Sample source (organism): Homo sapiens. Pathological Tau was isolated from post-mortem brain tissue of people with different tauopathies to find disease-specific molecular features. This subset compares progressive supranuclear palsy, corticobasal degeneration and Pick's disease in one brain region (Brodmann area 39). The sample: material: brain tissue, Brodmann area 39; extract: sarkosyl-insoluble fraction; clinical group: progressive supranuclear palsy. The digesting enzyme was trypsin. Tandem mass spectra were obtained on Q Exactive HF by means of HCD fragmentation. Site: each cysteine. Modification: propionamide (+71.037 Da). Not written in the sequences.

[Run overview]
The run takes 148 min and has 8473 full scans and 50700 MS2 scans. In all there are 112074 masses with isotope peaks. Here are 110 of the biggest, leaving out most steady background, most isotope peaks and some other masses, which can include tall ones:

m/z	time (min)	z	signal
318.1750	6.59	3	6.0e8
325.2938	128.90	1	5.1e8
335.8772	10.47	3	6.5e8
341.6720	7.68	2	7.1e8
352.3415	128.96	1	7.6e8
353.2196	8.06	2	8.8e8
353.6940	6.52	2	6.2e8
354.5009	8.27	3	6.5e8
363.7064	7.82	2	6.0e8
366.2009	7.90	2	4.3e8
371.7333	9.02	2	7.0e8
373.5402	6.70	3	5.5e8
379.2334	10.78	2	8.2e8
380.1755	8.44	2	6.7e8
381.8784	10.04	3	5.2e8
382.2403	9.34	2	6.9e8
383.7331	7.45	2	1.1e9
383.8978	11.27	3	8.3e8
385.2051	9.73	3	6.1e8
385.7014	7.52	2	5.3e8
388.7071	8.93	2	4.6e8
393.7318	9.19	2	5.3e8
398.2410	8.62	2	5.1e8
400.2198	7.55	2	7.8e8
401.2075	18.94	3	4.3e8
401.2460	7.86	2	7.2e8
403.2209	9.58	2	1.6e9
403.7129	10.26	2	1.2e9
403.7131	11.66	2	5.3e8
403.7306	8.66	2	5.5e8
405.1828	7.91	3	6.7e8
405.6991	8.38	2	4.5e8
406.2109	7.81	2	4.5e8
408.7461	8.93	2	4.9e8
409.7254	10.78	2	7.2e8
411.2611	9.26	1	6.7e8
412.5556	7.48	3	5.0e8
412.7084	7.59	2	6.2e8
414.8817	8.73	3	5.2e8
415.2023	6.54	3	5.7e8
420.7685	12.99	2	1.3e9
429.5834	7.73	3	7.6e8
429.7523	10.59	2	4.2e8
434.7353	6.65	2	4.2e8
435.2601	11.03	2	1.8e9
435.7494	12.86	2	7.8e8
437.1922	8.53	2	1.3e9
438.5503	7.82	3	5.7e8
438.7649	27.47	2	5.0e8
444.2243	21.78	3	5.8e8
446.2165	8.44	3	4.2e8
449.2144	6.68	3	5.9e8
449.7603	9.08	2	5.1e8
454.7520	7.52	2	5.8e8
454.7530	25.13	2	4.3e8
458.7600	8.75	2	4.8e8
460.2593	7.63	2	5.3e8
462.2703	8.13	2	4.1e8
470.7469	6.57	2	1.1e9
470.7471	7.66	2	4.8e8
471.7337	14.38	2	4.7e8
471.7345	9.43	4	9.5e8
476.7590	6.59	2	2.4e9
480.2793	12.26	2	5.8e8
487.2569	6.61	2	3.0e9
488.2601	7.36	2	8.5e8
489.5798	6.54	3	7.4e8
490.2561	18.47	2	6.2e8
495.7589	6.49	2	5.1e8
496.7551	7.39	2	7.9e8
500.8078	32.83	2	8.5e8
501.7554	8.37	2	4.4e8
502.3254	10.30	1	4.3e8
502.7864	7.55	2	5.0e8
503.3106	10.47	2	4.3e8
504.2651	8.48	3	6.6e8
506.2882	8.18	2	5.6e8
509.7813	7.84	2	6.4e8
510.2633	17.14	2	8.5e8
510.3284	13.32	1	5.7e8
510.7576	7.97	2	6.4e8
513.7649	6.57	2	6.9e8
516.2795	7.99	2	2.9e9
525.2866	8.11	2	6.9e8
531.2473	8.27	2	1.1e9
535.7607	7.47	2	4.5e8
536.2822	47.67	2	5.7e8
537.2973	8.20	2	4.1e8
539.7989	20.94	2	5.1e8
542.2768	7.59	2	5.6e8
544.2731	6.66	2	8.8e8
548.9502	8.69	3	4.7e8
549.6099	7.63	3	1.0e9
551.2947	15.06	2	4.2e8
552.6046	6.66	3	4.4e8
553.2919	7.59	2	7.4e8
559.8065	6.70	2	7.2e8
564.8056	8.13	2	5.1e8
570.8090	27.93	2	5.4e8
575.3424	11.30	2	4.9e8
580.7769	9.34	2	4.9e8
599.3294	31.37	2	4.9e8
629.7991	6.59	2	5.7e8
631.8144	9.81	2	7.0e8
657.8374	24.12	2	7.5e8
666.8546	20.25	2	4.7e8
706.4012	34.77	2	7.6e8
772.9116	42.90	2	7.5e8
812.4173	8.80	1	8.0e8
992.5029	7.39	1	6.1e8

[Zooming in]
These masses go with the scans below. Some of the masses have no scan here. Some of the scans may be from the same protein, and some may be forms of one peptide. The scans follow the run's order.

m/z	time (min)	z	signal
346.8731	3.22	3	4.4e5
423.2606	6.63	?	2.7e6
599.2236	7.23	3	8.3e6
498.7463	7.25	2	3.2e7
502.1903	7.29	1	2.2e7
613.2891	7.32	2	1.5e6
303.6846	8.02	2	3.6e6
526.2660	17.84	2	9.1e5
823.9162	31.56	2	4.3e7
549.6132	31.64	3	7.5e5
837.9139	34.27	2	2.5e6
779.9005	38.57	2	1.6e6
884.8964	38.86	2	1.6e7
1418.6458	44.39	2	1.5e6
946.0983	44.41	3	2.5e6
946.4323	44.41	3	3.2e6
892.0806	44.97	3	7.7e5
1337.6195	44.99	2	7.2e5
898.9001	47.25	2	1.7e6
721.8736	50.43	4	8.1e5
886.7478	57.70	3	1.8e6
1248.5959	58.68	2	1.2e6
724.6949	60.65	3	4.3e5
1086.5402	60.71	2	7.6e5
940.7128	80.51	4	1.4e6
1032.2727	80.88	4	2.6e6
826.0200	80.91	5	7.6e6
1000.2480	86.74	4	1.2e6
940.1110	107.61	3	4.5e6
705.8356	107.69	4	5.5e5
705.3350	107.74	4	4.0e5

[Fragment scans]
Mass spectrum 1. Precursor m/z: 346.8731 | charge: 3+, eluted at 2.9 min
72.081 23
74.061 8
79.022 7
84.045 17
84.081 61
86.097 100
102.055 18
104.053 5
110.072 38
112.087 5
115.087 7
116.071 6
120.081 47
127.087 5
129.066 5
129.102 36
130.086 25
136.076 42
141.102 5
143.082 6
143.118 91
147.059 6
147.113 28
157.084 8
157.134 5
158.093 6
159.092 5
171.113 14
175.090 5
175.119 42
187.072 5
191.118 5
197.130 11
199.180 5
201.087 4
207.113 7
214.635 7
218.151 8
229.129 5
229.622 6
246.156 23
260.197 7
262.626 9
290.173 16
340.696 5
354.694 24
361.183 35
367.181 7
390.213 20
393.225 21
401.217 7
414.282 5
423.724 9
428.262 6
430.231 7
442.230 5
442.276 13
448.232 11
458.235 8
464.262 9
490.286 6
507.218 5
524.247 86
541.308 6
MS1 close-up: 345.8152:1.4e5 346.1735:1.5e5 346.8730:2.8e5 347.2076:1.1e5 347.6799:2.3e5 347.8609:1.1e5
What each peak is: y1+ (147.113) | y1++ (74.061) | y2+ (260.197) | b4+ (442.276) | b5++ (290.173) | b6++ (354.694) | b7++ (390.213) | y1-H2O+ (129.102) | y1-NH3+ (130.086) | b2-NH3++ (127.087) | a4+ (414.282) | Imm-E-H2O (84.045) | Imm-K-NH3 (84.081) | Imm-L/I (86.097) | Imm-E (102.055) | Imm-H (110.072) | Imm-R-NH3 (112.087)
Rank 1: RITAHEALK
Est. probability: 99%
From: Calcium/calmodulin-dependent protein kinase type II subunit beta (CAMK2B, Q13554)

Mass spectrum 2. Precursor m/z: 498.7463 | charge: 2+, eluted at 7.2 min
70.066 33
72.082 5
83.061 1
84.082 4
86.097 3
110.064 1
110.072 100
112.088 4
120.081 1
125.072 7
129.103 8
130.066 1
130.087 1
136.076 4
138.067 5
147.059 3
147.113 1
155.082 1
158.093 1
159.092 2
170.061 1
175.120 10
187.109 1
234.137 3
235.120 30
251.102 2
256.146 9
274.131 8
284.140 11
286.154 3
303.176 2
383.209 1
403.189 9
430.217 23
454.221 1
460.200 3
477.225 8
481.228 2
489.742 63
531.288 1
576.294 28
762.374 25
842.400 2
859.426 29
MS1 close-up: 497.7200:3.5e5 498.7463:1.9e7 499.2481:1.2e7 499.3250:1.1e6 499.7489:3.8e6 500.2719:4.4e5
What each peak is: y1+ (175.120) | y2+ (303.176) | y3+ (477.225) | y4+ (576.294) | y5+ (762.374) | y6+ (859.426) | y6++ (430.217) | b2+ (235.120) | y1-NH3+ (158.093) | y2-NH3+ (286.154) | y3-NH3+ (460.200) | y6-NH3+ (842.400) | b3-H2O+ (403.189) | prec-H2O++ (489.742) | internal PW-CO (256.146) | internal PW (284.140) | internal PWV (383.209) | Imm-P (70.066) | Imm-V (72.082) | Imm-H (110.072) | Imm-R-NH3 (112.088) | Imm-W (159.092)
Rank 1: HPWVCQR
Est. probability: 99%
From: Calcium/calmodulin-dependent protein kinase type II subunit beta (CAMK2B, Q13554) (or a close relative)

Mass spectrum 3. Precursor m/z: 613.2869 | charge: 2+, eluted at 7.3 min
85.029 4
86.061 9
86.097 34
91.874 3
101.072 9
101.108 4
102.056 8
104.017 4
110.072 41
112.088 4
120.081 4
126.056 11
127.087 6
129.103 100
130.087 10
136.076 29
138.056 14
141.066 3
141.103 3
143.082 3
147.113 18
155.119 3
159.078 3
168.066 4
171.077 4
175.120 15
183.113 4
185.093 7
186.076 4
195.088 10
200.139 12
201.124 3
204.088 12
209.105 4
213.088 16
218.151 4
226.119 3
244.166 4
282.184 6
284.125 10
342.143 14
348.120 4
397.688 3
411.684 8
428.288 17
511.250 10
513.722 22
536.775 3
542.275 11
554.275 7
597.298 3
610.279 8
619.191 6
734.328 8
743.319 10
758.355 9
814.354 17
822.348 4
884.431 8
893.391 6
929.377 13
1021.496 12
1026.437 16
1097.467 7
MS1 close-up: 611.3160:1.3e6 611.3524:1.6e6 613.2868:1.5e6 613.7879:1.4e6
What each peak is: y3+ (342.143) | y7+ (743.319) | y8+ (814.354) | y9+ (929.377) | y10+ (1026.437) | y10++ (513.722) | y11+ (1097.467) | b2+ (200.139) | b7+ (597.298) | b9+ (884.431) | b10+ (1021.496) | b10++ (511.250) | b2-NH3+ (183.113) | a1+ (101.108) | internal APD (284.125) | Imm-L/I (86.097) | Imm-H (110.072)
Rank 1: KAPDAGGCLHAD
Est. probability: 99%
From: Fibrinogen beta chain (FGB, P02675)

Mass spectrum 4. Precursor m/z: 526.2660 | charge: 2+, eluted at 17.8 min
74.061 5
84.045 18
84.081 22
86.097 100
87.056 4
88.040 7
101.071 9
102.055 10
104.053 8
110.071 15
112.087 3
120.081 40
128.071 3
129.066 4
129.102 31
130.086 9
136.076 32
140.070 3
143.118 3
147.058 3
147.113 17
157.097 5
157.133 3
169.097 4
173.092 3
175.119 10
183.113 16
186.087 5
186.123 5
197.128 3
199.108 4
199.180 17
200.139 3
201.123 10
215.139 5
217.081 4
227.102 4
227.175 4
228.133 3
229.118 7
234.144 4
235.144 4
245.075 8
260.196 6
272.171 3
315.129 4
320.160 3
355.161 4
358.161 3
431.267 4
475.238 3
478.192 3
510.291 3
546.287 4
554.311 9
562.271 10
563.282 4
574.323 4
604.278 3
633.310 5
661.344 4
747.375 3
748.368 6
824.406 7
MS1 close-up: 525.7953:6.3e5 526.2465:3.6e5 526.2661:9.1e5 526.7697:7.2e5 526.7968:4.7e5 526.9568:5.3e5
What each peak is: y1+ (147.113) | y2+ (260.196) | y6+ (574.323) | y7+ (748.368) | b2+ (157.097) | y1-NH3+ (130.086) | a2+ (129.102) | internal AGAD (315.129) | Imm-K-NH3 (84.081) | Imm-L/I (86.097) | Imm-D (88.040) | Imm-F (120.081)
Rank 1: GVFCAGADLK
Est. probability: 99%
From: Enoyl-CoA hydratase domain-containing protein 2, mitochondrial (ECHDC2, Q86YB7)

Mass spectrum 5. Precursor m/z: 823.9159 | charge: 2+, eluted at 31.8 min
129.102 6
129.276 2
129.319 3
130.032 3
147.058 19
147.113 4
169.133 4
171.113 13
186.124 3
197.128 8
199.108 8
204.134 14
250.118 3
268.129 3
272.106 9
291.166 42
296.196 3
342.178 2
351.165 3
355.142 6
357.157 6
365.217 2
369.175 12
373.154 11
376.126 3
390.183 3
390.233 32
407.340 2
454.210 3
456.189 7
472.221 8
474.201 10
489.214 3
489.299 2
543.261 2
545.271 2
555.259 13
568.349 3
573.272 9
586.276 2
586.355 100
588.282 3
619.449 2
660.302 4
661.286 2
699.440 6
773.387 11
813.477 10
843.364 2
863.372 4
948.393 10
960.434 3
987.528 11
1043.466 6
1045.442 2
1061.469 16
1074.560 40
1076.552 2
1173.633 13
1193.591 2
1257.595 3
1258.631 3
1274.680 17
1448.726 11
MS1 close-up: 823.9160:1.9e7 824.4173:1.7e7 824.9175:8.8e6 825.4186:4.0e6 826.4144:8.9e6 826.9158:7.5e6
What each peak is: y1+ (147.113) | y2+ (204.134) | y3+ (291.166) | y4+ (390.233) | y5+ (489.299) | y6+ (586.355) | y7+ (699.440) | y8+ (813.477) | y9+ (987.528) | y10+ (1074.560) | y11+ (1173.633) | y12+ (1274.680) | y13+ (1448.726) | y14++ (773.387) | b2+ (199.108) | b3+ (373.154) | b4+ (474.201) | b5+ (573.272) | b6+ (660.302) | b8+ (948.393) | b9+ (1061.469) | b11+ (1257.595) | y1-H2O+ (129.102) | y2-H2O+ (186.124) | y6-H2O+ (568.349) | b3-H2O+ (355.142) | b4-H2O+ (456.189) | b5-H2O+ (555.259) | b9-H2O+ (1043.466) | a2+ (171.113) | a5+ (545.271) | internal PV-CO (169.133) | internal PV (197.128) | internal PC (272.106) | internal PVV (296.196) | internal SCN (376.126) | internal PCTV (472.221) | internal SCNI (489.214)
Rank 1: TPCTVSCNIPVVSGK
Est. probability: 99%
From: Fibrinogen beta chain (FGB, P02675)

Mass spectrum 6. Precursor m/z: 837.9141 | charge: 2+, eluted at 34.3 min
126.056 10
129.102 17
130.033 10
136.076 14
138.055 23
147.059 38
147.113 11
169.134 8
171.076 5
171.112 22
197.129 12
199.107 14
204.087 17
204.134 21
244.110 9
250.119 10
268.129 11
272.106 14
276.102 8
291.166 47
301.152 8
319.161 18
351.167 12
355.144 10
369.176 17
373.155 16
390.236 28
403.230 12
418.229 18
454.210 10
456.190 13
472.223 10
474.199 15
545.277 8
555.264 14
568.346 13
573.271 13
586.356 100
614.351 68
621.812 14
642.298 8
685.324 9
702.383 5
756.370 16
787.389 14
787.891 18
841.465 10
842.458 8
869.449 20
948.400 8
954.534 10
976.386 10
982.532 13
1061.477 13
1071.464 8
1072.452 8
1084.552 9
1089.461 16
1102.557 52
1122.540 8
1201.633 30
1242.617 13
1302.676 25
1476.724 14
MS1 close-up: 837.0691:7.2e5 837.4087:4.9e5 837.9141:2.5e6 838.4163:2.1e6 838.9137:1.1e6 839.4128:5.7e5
What each peak is: y1+ (147.113) | y2+ (204.134) | y3+ (319.161) | y4+ (418.229) | y6+ (614.351) | y10+ (1102.557) | y11+ (1201.633) | y12+ (1302.676) | y13+ (1476.724) | y14++ (787.389) | b2+ (199.107) | b3+ (373.155) | b4+ (474.199) | b5+ (573.271) | b8+ (948.400) | b9+ (1061.477) | y1-H2O+ (129.102) | y3-H2O+ (301.152) | y10-H2O+ (1084.552) | b3-H2O+ (355.144) | b4-H2O+ (456.190) | b5-H2O+ (555.264) | b6-H2O+ (642.298) | a2+ (171.112) | a5+ (545.277) | internal PV-CO (169.134) | internal PV (197.129) | internal PC-CO (244.110) | internal PC (272.106) | internal CT (276.102) | internal PCTV (472.223) | y14++ isotope (787.891)
Rank 1: TPCTVSCNIPVVS[+27.9949]GK
Est. probability: 45%
Runners-up: TPCTVS[+27.9949]CNIPVVSGK (30%)
From: Fibrinogen beta chain (FGB, P02675), if the peptide is right

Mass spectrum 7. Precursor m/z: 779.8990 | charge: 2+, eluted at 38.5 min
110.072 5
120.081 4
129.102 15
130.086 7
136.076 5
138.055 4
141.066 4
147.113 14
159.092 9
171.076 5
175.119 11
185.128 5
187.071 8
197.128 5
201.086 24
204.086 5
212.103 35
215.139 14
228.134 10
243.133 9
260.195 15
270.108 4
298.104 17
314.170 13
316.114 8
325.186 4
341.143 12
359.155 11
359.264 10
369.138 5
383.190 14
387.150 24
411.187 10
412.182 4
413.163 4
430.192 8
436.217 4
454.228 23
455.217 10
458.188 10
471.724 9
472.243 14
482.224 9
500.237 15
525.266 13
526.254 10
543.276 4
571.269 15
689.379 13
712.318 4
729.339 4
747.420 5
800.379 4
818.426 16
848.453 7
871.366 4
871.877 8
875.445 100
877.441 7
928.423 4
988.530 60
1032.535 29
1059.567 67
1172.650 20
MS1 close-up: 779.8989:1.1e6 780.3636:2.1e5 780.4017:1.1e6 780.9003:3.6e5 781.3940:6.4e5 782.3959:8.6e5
What each peak is: y1+ (175.119) | y7+ (875.445) | y8+ (988.530) | y9+ (1059.567) | b2+ (243.133) | b4+ (500.237) | b5+ (571.269) | b4-H2O+ (482.224) | a2+ (215.139) | a4+ (472.243) | a5+ (543.276) | internal EAL (314.170)
Rank 1: ELQEALEEEVLTR
Est. probability: 90%
From: Myotonin-protein kinase (DMPK, Q09013)

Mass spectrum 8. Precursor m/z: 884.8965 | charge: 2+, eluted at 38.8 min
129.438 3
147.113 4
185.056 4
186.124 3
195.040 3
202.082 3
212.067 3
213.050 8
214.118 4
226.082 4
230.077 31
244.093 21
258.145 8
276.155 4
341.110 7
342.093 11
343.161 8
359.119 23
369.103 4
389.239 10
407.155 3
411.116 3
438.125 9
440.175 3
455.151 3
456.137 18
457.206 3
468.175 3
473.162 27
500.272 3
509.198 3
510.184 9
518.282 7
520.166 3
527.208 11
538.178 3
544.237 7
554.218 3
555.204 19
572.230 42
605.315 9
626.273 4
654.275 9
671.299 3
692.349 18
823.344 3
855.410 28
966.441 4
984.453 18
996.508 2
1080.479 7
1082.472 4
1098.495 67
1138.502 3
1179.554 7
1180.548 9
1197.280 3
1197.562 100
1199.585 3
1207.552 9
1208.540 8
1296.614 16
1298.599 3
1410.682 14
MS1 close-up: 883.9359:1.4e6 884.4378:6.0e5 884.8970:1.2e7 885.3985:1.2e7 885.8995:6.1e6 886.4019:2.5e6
What each peak is: y1+ (147.113) | y2+ (276.155) | y3+ (389.239) | y4+ (518.282) | y5+ (605.315) | y6+ (692.349) | y7+ (855.410) | y8+ (984.453) | y9+ (1098.495) | y10+ (1197.562) | y12+ (1410.682) | b2+ (230.077) | b3+ (359.119) | b4+ (473.162) | b5+ (572.230) | b6+ (671.299) | y2-H2O+ (258.145) | y4-H2O+ (500.272) | y8-H2O+ (966.441) | y9-H2O+ (1080.479) | y10-H2O+ (1179.554) | b2-H2O+ (212.067) | b2-NH3+ (213.050) | b3-H2O+ (341.110) | b3-NH3+ (342.093) | b4-H2O+ (455.151) | b4-NH3+ (456.137) | b5-H2O+ (554.218) | b5-NH3+ (555.204) | b6-NH3+ (654.275) | a2+ (202.082) | a5+ (544.237) | internal NV-CO (186.124) | internal NV (214.118) | internal NE-H2O (226.082) | internal NE (244.093) | internal ENV (343.161) | internal NEY (407.155) | internal NENV (457.206) | y10-H2O+ isotope (1180.548)
Rank 1: DNENVVNEYSSELEK
Est. probability: 99%
From: Fibrinogen beta chain (FGB, P02675)

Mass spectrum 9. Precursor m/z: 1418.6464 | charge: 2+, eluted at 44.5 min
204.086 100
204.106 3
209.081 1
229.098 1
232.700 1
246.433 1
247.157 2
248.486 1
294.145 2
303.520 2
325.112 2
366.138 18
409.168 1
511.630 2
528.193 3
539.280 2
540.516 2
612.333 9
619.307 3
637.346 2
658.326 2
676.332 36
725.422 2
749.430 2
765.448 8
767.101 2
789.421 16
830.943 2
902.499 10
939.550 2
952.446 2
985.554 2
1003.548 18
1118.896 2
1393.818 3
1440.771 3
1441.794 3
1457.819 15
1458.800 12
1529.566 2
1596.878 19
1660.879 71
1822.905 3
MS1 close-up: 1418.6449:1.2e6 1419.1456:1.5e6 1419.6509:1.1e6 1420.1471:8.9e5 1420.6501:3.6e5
What each peak is: y2+ (294.145) | y3+ (409.168) | y5+ (619.307) | y6+ (676.332) | y7+ (789.421) | y8+ (902.499) | y9+ (1003.548) | y6-CH4SO+ (612.333) | y6-H2O+ (658.326) | y7-CH4SO+ (725.422) | y9-CH4SO+ (939.550) | y9-H2O+ (985.554) | b5-NH3+ (539.280) | b7-NH3+ (765.448) | ox HexNAc (204.086) | ox HexHexNAc (366.138) | ox Hex2HexNAc (528.193) | Y1++ (830.943) | Y0+ (1457.819) | Y1+ (1660.879)
Rank 1: LNN[+1378.4757]ITIIGPLDM[+15.9949]K
Est. probability: 90%
From: Transmembrane protein 106B (TMEM106B, Q9NUM4)

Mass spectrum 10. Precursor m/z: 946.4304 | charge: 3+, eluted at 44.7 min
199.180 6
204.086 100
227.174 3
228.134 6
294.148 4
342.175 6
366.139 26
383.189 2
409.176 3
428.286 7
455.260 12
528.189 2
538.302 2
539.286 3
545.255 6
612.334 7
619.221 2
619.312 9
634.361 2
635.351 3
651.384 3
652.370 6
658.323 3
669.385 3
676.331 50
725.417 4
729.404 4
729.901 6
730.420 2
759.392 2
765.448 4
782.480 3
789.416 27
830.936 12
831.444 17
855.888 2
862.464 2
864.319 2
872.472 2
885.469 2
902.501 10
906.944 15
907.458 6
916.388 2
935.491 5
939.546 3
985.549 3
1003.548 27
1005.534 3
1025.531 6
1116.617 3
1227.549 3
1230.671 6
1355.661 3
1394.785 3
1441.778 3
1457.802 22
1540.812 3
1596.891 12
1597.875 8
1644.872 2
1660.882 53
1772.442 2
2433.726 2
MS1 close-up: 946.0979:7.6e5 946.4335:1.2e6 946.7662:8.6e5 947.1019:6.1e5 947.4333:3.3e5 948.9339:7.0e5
What each peak is: y2+ (294.148) | y3+ (409.176) | y5+ (619.312) | y6+ (676.331) | y7+ (789.416) | y8+ (902.501) | y9+ (1003.548) | y11+ (1230.671) | b2+ (228.134) | b3+ (342.175) | b4+ (455.260) | b6+ (669.385) | b7+ (782.480) | y6-CH4SO+ (612.334) | y6-H2O+ (658.323) | y7-CH4SO+ (725.417) | y8-NH3+ (885.469) | y9-CH4SO+ (939.546) | b5-H2O+ (538.302) | b5-NH3+ (539.286) | b6-H2O+ (651.384) | b6-NH3+ (652.370) | b7-NH3+ (765.448) | ox HexNAc (204.086) | ox HexHexNAc (366.139) | ox Hex2HexNAc (528.189) | Y0++ (729.404) | Y1++ (830.936) | Y0+ (1457.802) | Y1+ (1660.882) | internal II-CO (199.180) | internal II (227.174) | internal GPLD (383.189) | Y0++ isotope (729.901) | Y1++ isotope (831.444)
Rank 1: LNN[+1378.4757]ITIIGPLDM[+15.9949]K picked at isotope +1
Est. probability: 90%
From: Transmembrane protein 106B (TMEM106B, Q9NUM4)

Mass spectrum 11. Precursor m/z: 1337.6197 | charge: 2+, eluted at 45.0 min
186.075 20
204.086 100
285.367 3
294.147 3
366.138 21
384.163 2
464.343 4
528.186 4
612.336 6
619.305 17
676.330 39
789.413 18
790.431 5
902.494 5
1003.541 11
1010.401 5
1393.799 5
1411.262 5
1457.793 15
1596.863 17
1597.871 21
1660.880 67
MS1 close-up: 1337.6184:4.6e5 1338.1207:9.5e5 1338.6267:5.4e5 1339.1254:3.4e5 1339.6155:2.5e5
What each peak is: y2+ (294.147) | y5+ (619.305) | y6+ (676.330) | y7+ (789.413) | y8+ (902.494) | y9+ (1003.541) | ox HexNAc-H2O (186.075) | ox HexNAc (204.086) | ox HexHexNAc (366.138) | ox Hex2HexNAc (528.186) | Y0+ (1457.793) | Y1+ (1660.880)
Rank 1: LNN[+1216.4229]ITIIGPLDM[+15.9949]K
Est. probability: 90%
From: Transmembrane protein 106B (TMEM106B, Q9NUM4)

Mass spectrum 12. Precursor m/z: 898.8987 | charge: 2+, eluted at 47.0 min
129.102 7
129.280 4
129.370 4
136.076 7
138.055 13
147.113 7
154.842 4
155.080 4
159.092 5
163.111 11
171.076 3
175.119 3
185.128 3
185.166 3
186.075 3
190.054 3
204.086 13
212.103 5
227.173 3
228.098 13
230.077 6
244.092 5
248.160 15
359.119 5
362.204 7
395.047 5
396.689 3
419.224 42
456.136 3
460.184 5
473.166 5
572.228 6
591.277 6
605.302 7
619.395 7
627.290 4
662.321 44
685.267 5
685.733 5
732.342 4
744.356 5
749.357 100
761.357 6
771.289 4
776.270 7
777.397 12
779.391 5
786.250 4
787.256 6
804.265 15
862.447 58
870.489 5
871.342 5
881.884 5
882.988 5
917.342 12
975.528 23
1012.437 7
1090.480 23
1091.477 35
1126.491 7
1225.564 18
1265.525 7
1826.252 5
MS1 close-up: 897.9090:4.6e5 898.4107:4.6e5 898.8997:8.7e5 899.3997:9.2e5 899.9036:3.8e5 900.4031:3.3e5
What each peak is: y1+ (147.113) | y5+ (605.302) | y8+ (1012.437) | y9+ (1126.491) | y10+ (1225.564) | b2+ (230.077) | b3+ (359.119) | b4+ (473.166) | b5+ (572.228) | y1-H2O+ (129.102) | b4-NH3+ (456.136) | Imm-Y (136.076)
Rank 1: DNENVVNEYS[+27.9949]SELEK
Est. probability: 35%
From: Fibrinogen beta chain (FGB, P02675), if the peptide is right

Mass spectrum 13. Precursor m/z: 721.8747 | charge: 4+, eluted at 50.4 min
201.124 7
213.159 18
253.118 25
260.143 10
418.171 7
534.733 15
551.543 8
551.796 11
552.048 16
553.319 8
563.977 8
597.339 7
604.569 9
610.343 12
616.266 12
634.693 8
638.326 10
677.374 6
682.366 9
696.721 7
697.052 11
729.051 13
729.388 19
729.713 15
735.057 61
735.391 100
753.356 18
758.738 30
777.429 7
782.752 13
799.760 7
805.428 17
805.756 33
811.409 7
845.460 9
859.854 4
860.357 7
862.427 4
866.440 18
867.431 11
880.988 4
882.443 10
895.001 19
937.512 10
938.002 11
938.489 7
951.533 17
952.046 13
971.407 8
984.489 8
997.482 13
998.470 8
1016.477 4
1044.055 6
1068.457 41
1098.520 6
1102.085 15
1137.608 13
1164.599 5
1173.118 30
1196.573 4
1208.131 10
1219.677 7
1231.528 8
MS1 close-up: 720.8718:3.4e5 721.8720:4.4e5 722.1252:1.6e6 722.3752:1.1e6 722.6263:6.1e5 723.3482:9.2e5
What each peak is: y2+ (253.118) | b6+ (677.374) | b7+++ (260.143) | b10++ (553.319) | b11+ (1219.677) | b11++ (610.343) | b15++ (845.460) | b15+++ (563.977) | b16++ (895.001) | b17++ (951.533) | b17+++ (634.693) | b19+++ (696.721) | b20++ (1102.085) | b20+++ (735.057) | b21++ (1137.608) | b21+++ (758.738) | b22++ (1173.118) | b22-NH3++ (1164.599) | b19+++ isotope (697.052) | b20+++ isotope (735.391)
Rank 1: NSKPIHTTILNPHVHVIGEDAACIAY
Est. probability: 90%
From: Calcium/calmodulin-dependent protein kinase type II subunit beta (CAMK2B, Q13554) (or a close relative)

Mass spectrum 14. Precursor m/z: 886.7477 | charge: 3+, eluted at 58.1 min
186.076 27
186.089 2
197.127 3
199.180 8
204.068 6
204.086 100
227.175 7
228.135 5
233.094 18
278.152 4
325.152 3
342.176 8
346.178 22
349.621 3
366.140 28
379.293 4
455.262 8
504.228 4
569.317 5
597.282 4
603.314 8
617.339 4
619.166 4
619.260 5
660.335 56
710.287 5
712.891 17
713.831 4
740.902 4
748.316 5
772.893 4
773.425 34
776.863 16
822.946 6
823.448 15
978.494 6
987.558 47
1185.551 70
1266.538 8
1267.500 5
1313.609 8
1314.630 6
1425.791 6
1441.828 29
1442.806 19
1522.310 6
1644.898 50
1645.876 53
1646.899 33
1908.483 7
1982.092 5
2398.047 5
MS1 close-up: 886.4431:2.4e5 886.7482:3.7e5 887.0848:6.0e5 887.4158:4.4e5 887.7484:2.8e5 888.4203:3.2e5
What each peak is: y2+ (278.152) | y5+ (603.314) | y6+ (660.335) | y7+ (773.425) | y9+ (987.558) | b2+ (228.135) | b3+ (342.176) | b4+ (455.262) | b3-NH3+ (325.152) | ox HexNAc-H2O (186.076) | ox HexNAc (204.086) | ox HexHexNAc (366.140) | Y1++ (822.946) | Y0+ (1441.828) | Y1+ (1644.898) | internal II-CO (199.180) | internal II (227.175)
Rank 1: LNN[+1216.4229]ITIIGPLDMK
Est. probability: 90%
From: Transmembrane protein 106B (TMEM106B, Q9NUM4)

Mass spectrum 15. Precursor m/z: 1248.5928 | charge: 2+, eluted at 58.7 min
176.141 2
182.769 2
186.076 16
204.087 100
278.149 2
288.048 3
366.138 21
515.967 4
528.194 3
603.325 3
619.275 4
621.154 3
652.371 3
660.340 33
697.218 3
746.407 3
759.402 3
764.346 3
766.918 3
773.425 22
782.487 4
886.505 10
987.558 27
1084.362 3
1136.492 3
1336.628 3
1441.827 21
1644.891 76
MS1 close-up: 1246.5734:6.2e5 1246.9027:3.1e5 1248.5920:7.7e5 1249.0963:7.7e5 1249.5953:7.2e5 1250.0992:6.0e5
What each peak is: y2+ (278.149) | y5+ (603.325) | y6+ (660.340) | y7+ (773.425) | y8+ (886.505) | y9+ (987.558) | b7+ (782.487) | b6-NH3+ (652.371) | ox HexNAc-H2O (186.076) | ox HexNAc (204.087) | ox HexHexNAc (366.138) | ox Hex2HexNAc (528.194) | Y0+ (1441.827) | Y1+ (1644.891)
Rank 1: LNN[+1054.3700]ITIIGPLDMK
Est. probability: 90%
From: Transmembrane protein 106B (TMEM106B, Q9NUM4)

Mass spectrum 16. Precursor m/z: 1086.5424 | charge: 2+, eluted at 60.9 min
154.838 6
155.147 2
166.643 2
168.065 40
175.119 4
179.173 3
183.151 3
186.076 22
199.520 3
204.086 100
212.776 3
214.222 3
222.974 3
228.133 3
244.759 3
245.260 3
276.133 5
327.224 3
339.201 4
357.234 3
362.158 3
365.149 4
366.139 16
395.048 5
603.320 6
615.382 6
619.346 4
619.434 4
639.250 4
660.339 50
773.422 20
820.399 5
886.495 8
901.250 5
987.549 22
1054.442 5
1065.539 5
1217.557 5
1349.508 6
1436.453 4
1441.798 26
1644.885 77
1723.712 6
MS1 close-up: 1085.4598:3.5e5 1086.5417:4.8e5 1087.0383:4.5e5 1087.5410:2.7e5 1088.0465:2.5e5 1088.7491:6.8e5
What each peak is: y5+ (603.320) | y6+ (660.339) | y7+ (773.422) | y8+ (886.495) | y9+ (987.549) | b2+ (228.133) | ox HexNAc-2H2O (168.065) | ox HexNAc-H2O (186.076) | ox HexNAc (204.086) | ox HexHexNAc (366.139) | Y0+ (1441.798) | Y1+ (1644.885)
Rank 1: LNN[+730.2644]ITIIGPLDMK
Est. probability: 90%
From: Transmembrane protein 106B (TMEM106B, Q9NUM4)

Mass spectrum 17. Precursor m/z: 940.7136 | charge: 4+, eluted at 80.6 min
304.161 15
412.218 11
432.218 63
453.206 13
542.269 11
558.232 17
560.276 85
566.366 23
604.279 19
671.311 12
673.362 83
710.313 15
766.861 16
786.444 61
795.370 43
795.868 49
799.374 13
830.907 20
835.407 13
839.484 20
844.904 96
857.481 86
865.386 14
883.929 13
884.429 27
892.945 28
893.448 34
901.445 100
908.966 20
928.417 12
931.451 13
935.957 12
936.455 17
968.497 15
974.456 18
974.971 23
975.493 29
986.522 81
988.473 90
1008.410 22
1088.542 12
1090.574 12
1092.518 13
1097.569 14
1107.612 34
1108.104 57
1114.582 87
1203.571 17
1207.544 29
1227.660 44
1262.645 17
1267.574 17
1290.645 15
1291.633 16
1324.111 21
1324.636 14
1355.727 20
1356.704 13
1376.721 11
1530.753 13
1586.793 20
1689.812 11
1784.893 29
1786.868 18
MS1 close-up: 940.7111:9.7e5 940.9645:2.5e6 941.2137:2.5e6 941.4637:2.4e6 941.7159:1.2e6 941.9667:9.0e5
What each peak is: y2+ (304.161) | y3+ (432.218) | y4+ (560.276) | y5+ (673.362) | y6+ (786.444) | y7+ (857.481) | y8+ (986.522) | y9+ (1114.582) | y10+ (1227.660) | y11+ (1355.727) | y13+ (1586.793) | y15+ (1784.893) | y15++ (892.945) | b4+ (412.218) | b9+ (884.429) | b11+ (1092.518) | b12+ (1207.544) | b12++ (604.279) | b14++ (710.313) | b15++ (766.861) | b16++ (795.370) | b17++ (844.904) | b18++ (901.445) | b19++ (988.473) | y4-H2O+ (542.269) | prec-NH3++++ (936.455) | internal PTGCQ (558.232) | b16++ isotope (795.868) | y15++ isotope (893.448)
Rank 1: KAPDAGGCLHADPDLGVLCPTGCQLQEALLQQER
Est. probability: 99%
From: Fibrinogen beta chain (FGB, P02675)

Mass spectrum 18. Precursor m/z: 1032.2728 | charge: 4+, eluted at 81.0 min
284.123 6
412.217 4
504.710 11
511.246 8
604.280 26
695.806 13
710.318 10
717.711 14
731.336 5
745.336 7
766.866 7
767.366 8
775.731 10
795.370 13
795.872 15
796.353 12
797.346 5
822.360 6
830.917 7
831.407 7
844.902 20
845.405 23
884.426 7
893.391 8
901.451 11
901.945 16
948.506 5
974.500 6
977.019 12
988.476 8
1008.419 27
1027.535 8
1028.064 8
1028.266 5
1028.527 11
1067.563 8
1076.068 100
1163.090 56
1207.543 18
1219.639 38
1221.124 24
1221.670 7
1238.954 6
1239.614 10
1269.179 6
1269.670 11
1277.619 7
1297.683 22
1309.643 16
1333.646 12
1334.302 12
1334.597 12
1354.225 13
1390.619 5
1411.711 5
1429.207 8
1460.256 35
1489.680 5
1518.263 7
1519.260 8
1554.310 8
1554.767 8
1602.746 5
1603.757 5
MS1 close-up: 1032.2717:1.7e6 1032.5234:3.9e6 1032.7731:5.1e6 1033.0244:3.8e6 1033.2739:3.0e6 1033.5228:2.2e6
Against scan 17, this peptide measures about 366.24 Da heavier. Shared peaks include that scan's b12+, b12++, b14++, b15++, b16++, b17++, b18++ and b19++. Moved by the same mass, divided by the ion's charge: scan 17's y15++ to 1076.068 (y18++ here).
What each peak is: y15++ (948.506) | y16++ (977.019) | y17++ (1027.535) | y18++ (1076.068) | y18+++ (717.711) | y19++ (1163.090) | y19+++ (775.731) | y20++ (1219.639) | y21++ (1269.179) | y22++ (1297.683) | y23++ (1354.225) | y24++ (1411.711) | y25++ (1460.256) | y33+++ (1238.954) | y35+++ (1309.643) | b4+ (412.217) | b9+ (884.426) | b10++ (511.246) | b12+ (1207.543) | b12++ (604.280) | b14++ (710.318) | b15++ (766.866) | b16++ (795.370) | b17++ (844.902) | b18++ (901.451) | b19++ (988.476) | y18-NH3++ (1067.563) | internal APD (284.123) | b15++ isotope (767.366) | b16++ isotope (795.872) | b17++ isotope (845.405) | b18++ isotope (901.945) | y21++ isotope (1269.670)
Rank 1: KAPDAGGCLHADPDLGVLCPTGCQLQEALLQQERPIR
Est. probability: 90%
From: Fibrinogen beta chain (FGB, P02675)

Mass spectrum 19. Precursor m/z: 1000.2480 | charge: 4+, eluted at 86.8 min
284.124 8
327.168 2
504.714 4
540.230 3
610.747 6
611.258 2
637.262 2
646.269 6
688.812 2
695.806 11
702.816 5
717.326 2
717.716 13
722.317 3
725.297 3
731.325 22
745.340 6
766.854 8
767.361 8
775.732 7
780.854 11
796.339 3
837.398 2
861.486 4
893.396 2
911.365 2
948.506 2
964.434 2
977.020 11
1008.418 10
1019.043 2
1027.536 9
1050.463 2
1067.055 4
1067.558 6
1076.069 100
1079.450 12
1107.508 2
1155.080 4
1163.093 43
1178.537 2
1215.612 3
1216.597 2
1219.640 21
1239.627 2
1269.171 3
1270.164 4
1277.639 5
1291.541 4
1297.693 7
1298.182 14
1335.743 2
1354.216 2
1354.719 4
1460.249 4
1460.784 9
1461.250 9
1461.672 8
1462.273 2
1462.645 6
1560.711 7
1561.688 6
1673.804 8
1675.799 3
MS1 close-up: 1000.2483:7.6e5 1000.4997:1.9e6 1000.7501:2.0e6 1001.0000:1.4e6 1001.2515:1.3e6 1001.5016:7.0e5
Relative to scan 18, this peptide measures about 128.10 Da lighter. The peaks in common include scan 18's y18+++, y19++, y19+++, y20++, y21++, y22++, y23++ and y25++. Shifted by that mass, divided by the ion's charge: that scan's b4+ to 284.124 (b3+ here), b12+ to 1079.450 (b11+ here), b12++ to 540.230 (b11++ here), b14++ to 646.269 (b13++ here), b15++ to 702.816 (b14++ here).
What each peak is: y14++ (861.486) | y15++ (948.506) | y16++ (977.020) | y17++ (1027.536) | y18++ (1076.069) | y18+++ (717.716) | y19++ (1163.093) | y19+++ (775.732) | y20++ (1219.640) | y21++ (1269.171) | y22++ (1297.693) | y23++ (1354.216) | y25++ (1460.249) | b3+ (284.124) | b9+ (893.396) | b10+ (964.434) | b11+ (1079.450) | b11++ (540.230) | b13+ (1291.541) | b13++ (646.269) | b14++ (702.816) | b15+ (1461.672) | b15++ (731.325) | b16+ (1560.711) | b16++ (780.854) | b17+ (1673.804) | b17++ (837.398) | y11-NH3+ (1335.743) | y17-NH3++ (1019.043) | y18-H2O++ (1067.055) | y18-NH3++ (1067.558) | b13-H2O++ (637.262) | b15-H2O++ (722.317) | y23++ isotope (1354.719)
Rank 1: APDAGGCLHADPDLGVLCPTGCQLQEALLQQERPIR
Est. probability: 90%
From: Fibrinogen beta chain (FGB, P02675)

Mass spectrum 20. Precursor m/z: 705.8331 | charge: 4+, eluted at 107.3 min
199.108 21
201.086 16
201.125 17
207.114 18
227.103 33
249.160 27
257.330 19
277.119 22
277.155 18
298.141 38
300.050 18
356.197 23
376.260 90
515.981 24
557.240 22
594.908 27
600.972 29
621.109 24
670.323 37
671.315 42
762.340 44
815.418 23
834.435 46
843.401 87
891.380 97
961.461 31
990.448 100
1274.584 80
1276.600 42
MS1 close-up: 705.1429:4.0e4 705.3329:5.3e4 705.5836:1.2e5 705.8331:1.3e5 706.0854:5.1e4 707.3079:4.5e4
What each peak is: y6+ (762.340) | y7+ (891.380) | y8+ (990.448) | y15++ (843.401) | b5+ (557.240) | b6+ (670.323) | internal PEA (298.141)
Rank 1: ICDPGLTSFEPEALGN[+0.9840]LVEGMDFHR picked at isotope +1
Est. probability: 75%
Runners-up: ICDPGLTSFEPEALGNLVEGMDFHR picked at isotope +2 (15%)
From: Calcium/calmodulin-dependent protein kinase type II subunit beta (CAMK2B, Q13554)

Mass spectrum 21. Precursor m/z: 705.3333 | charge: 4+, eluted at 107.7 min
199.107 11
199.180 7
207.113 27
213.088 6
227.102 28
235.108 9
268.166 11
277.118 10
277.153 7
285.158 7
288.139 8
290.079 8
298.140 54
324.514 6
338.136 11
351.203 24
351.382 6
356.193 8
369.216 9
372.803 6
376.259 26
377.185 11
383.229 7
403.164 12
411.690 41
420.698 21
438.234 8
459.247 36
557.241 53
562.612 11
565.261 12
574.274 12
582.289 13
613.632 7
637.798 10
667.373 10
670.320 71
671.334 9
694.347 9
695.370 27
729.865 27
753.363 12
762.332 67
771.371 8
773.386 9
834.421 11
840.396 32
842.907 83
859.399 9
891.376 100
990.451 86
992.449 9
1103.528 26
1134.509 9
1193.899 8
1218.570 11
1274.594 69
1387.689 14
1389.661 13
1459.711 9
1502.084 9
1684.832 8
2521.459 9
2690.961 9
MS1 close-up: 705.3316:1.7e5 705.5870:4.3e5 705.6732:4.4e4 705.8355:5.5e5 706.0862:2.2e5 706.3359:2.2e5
What each peak is: y3+ (459.247) | y4+ (574.274) | y6+ (762.332) | y7+ (891.376) | y8+ (990.451) | y9+ (1103.528) | y11+ (1274.594) | y11++ (637.798) | y12+ (1387.689) | y12++ (694.347) | y13++ (729.865) | y15+ (1684.832) | y15++ (842.907) | b2+ (288.139) | b3+ (403.164) | b5+ (557.241) | b6+ (670.320) | b7+ (771.371) | b10+ (1134.509) | b7-H2O+ (753.363) | b8-H2O+ (840.396) | internal EP-CO (199.107) | internal SF-CO (207.113) | internal DP (213.088) | internal EP (227.102) | internal SF (235.108) | internal PGL (268.166) | internal FE (277.118) | internal LGN (285.158) | internal CD (290.079) | internal PEA (298.140) | internal ALGN (356.193) | internal PGLT (369.216) | internal PEALGN (582.289)
Rank 1: ICDPGLTSFEPEALGNLVEGMDFHR
Est. probability: 99%
From: Calcium/calmodulin-dependent protein kinase type II subunit beta (CAMK2B, Q13554)

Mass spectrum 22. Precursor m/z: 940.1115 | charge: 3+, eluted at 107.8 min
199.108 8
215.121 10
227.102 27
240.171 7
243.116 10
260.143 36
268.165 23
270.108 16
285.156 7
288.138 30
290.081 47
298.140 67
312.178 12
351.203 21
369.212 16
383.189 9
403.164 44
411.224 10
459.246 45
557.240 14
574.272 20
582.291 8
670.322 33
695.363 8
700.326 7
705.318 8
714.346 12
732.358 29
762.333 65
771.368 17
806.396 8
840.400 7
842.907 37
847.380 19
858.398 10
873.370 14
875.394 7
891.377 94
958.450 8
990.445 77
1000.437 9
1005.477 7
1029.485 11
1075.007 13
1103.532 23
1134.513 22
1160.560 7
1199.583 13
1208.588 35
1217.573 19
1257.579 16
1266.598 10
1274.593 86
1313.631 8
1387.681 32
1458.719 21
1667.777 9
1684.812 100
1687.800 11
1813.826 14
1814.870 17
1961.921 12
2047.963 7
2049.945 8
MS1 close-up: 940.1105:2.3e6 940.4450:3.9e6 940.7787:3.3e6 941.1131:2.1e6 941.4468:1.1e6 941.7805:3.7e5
Same neutral mass as scan 21, at another charge and at about the same time. The peaks in common include scan 21's y6+, y7+, y8+, y9+, y11+, y12+, y15+ and y15++.
What each peak is: y2+ (312.178) | y3+ (459.246) | y4+ (574.272) | y5+ (705.318) | y6+ (762.333) | y7+ (891.377) | y8+ (990.445) | y9+ (1103.532) | y10+ (1217.573) | y11+ (1274.593) | y12+ (1387.681) | y13+ (1458.719) | y15+ (1684.812) | y15++ (842.907) | y18+ (2047.963) | y19++ (1075.007) | y22++ (1208.588) | b2+ (288.138) | b3+ (403.164) | b5+ (557.240) | b6+ (670.322) | b7+ (771.368) | b8+ (858.398) | b9+ (1005.477) | b10+ (1134.513) | y7-H2O+ (873.370) | y11-NH3+ (1257.579) | y15-NH3+ (1667.777) | b8-H2O+ (840.400) | a2+ (260.143) | internal EP-CO (199.108) | internal EP (227.102) | internal PGL (268.165) | internal DPG (270.108) | internal LGN (285.156) | internal CD (290.081) | internal PEA (298.140) | internal PGLT (369.212) | internal DPGL (383.189) | internal PEAL (411.224) | internal PEALGN (582.291)
Rank 1: ICDPGLTSFEPEALGNLVEGMDFHR
Est. probability: 99%
From: Calcium/calmodulin-dependent protein kinase type II subunit beta (CAMK2B, Q13554)

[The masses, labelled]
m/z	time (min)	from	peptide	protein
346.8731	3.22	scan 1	RITAHEALK	CAMK2B
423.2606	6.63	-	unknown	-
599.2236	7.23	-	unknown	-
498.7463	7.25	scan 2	HPWVCQR	CAMK2B (or a close relative)
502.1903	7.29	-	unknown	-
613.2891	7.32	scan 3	KAPDAGGCLHAD	FGB
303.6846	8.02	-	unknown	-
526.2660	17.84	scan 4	GVFCAGADLK	ECHDC2
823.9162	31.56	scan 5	TPCTVSCNIPVVSGK	FGB
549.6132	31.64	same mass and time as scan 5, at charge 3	TPCTVSCNIPVVSGK	FGB
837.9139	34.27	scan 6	TPCTVSCNIPVVS[+27.9949]GK (only a guess)	FGB, if the peptide is right
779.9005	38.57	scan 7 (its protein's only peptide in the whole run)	ELQEALEEEVLTR	DMPK (rests on one peptide)
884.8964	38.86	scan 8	DNENVVNEYSSELEK	FGB
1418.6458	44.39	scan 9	LNN[+1378.4757]ITIIGPLDM[+15.9949]K	TMEM106B
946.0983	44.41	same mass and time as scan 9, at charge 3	LNN[+1378.4757]ITIIGPLDM[+15.9949]K	TMEM106B
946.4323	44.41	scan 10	LNN[+1378.4757]ITIIGPLDM[+15.9949]K picked at isotope +1	TMEM106B
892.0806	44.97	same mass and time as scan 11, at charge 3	LNN[+1216.4229]ITIIGPLDM[+15.9949]K	TMEM106B
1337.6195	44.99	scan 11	LNN[+1216.4229]ITIIGPLDM[+15.9949]K	TMEM106B
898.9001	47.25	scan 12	DNENVVNEYS[+27.9949]SELEK (only a guess)	FGB, if the peptide is right
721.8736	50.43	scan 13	NSKPIHTTILNPHVHVIGEDAACIAY	CAMK2B (or a close relative)
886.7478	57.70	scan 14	LNN[+1216.4229]ITIIGPLDMK	TMEM106B
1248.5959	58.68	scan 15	LNN[+1054.3700]ITIIGPLDMK	TMEM106B
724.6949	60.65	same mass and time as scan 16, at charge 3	LNN[+730.2644]ITIIGPLDMK	TMEM106B
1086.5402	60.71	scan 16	LNN[+730.2644]ITIIGPLDMK	TMEM106B
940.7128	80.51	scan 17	KAPDAGGCLHADPDLGVLCPTGCQLQEALLQQER	FGB
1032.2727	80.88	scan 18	KAPDAGGCLHADPDLGVLCPTGCQLQEALLQQERPIR	FGB
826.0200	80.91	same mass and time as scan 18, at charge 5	KAPDAGGCLHADPDLGVLCPTGCQLQEALLQQERPIR	FGB
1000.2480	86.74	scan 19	APDAGGCLHADPDLGVLCPTGCQLQEALLQQERPIR	FGB
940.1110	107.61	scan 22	ICDPGLTSFEPEALGNLVEGMDFHR	CAMK2B
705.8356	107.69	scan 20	ICDPGLTSFEPEALGN[+0.9840]LVEGMDFHR picked at isotope +1 (uncertain)	CAMK2B
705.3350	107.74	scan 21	ICDPGLTSFEPEALGNLVEGMDFHR	CAMK2B

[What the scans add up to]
- Scans 1, 2, 13, 20, 21 and 22: 4 peptides of Calcium/calmodulin-dependent protein kinase type II subunit beta (CAMK2B, Q13554). These scans cover residues 260-275, 560-584 and 594-619 of its 666 residues. 2 of the peptides could also come from a close relative.
- Scans 3, 5, 8, 17, 18 and 19: 6 peptides of Fibrinogen beta chain (FGB, P02675). These scans cover residues 88-124, 164-178 and 225-239 of its 491 residues. Scans 6 and 12 may belong here too.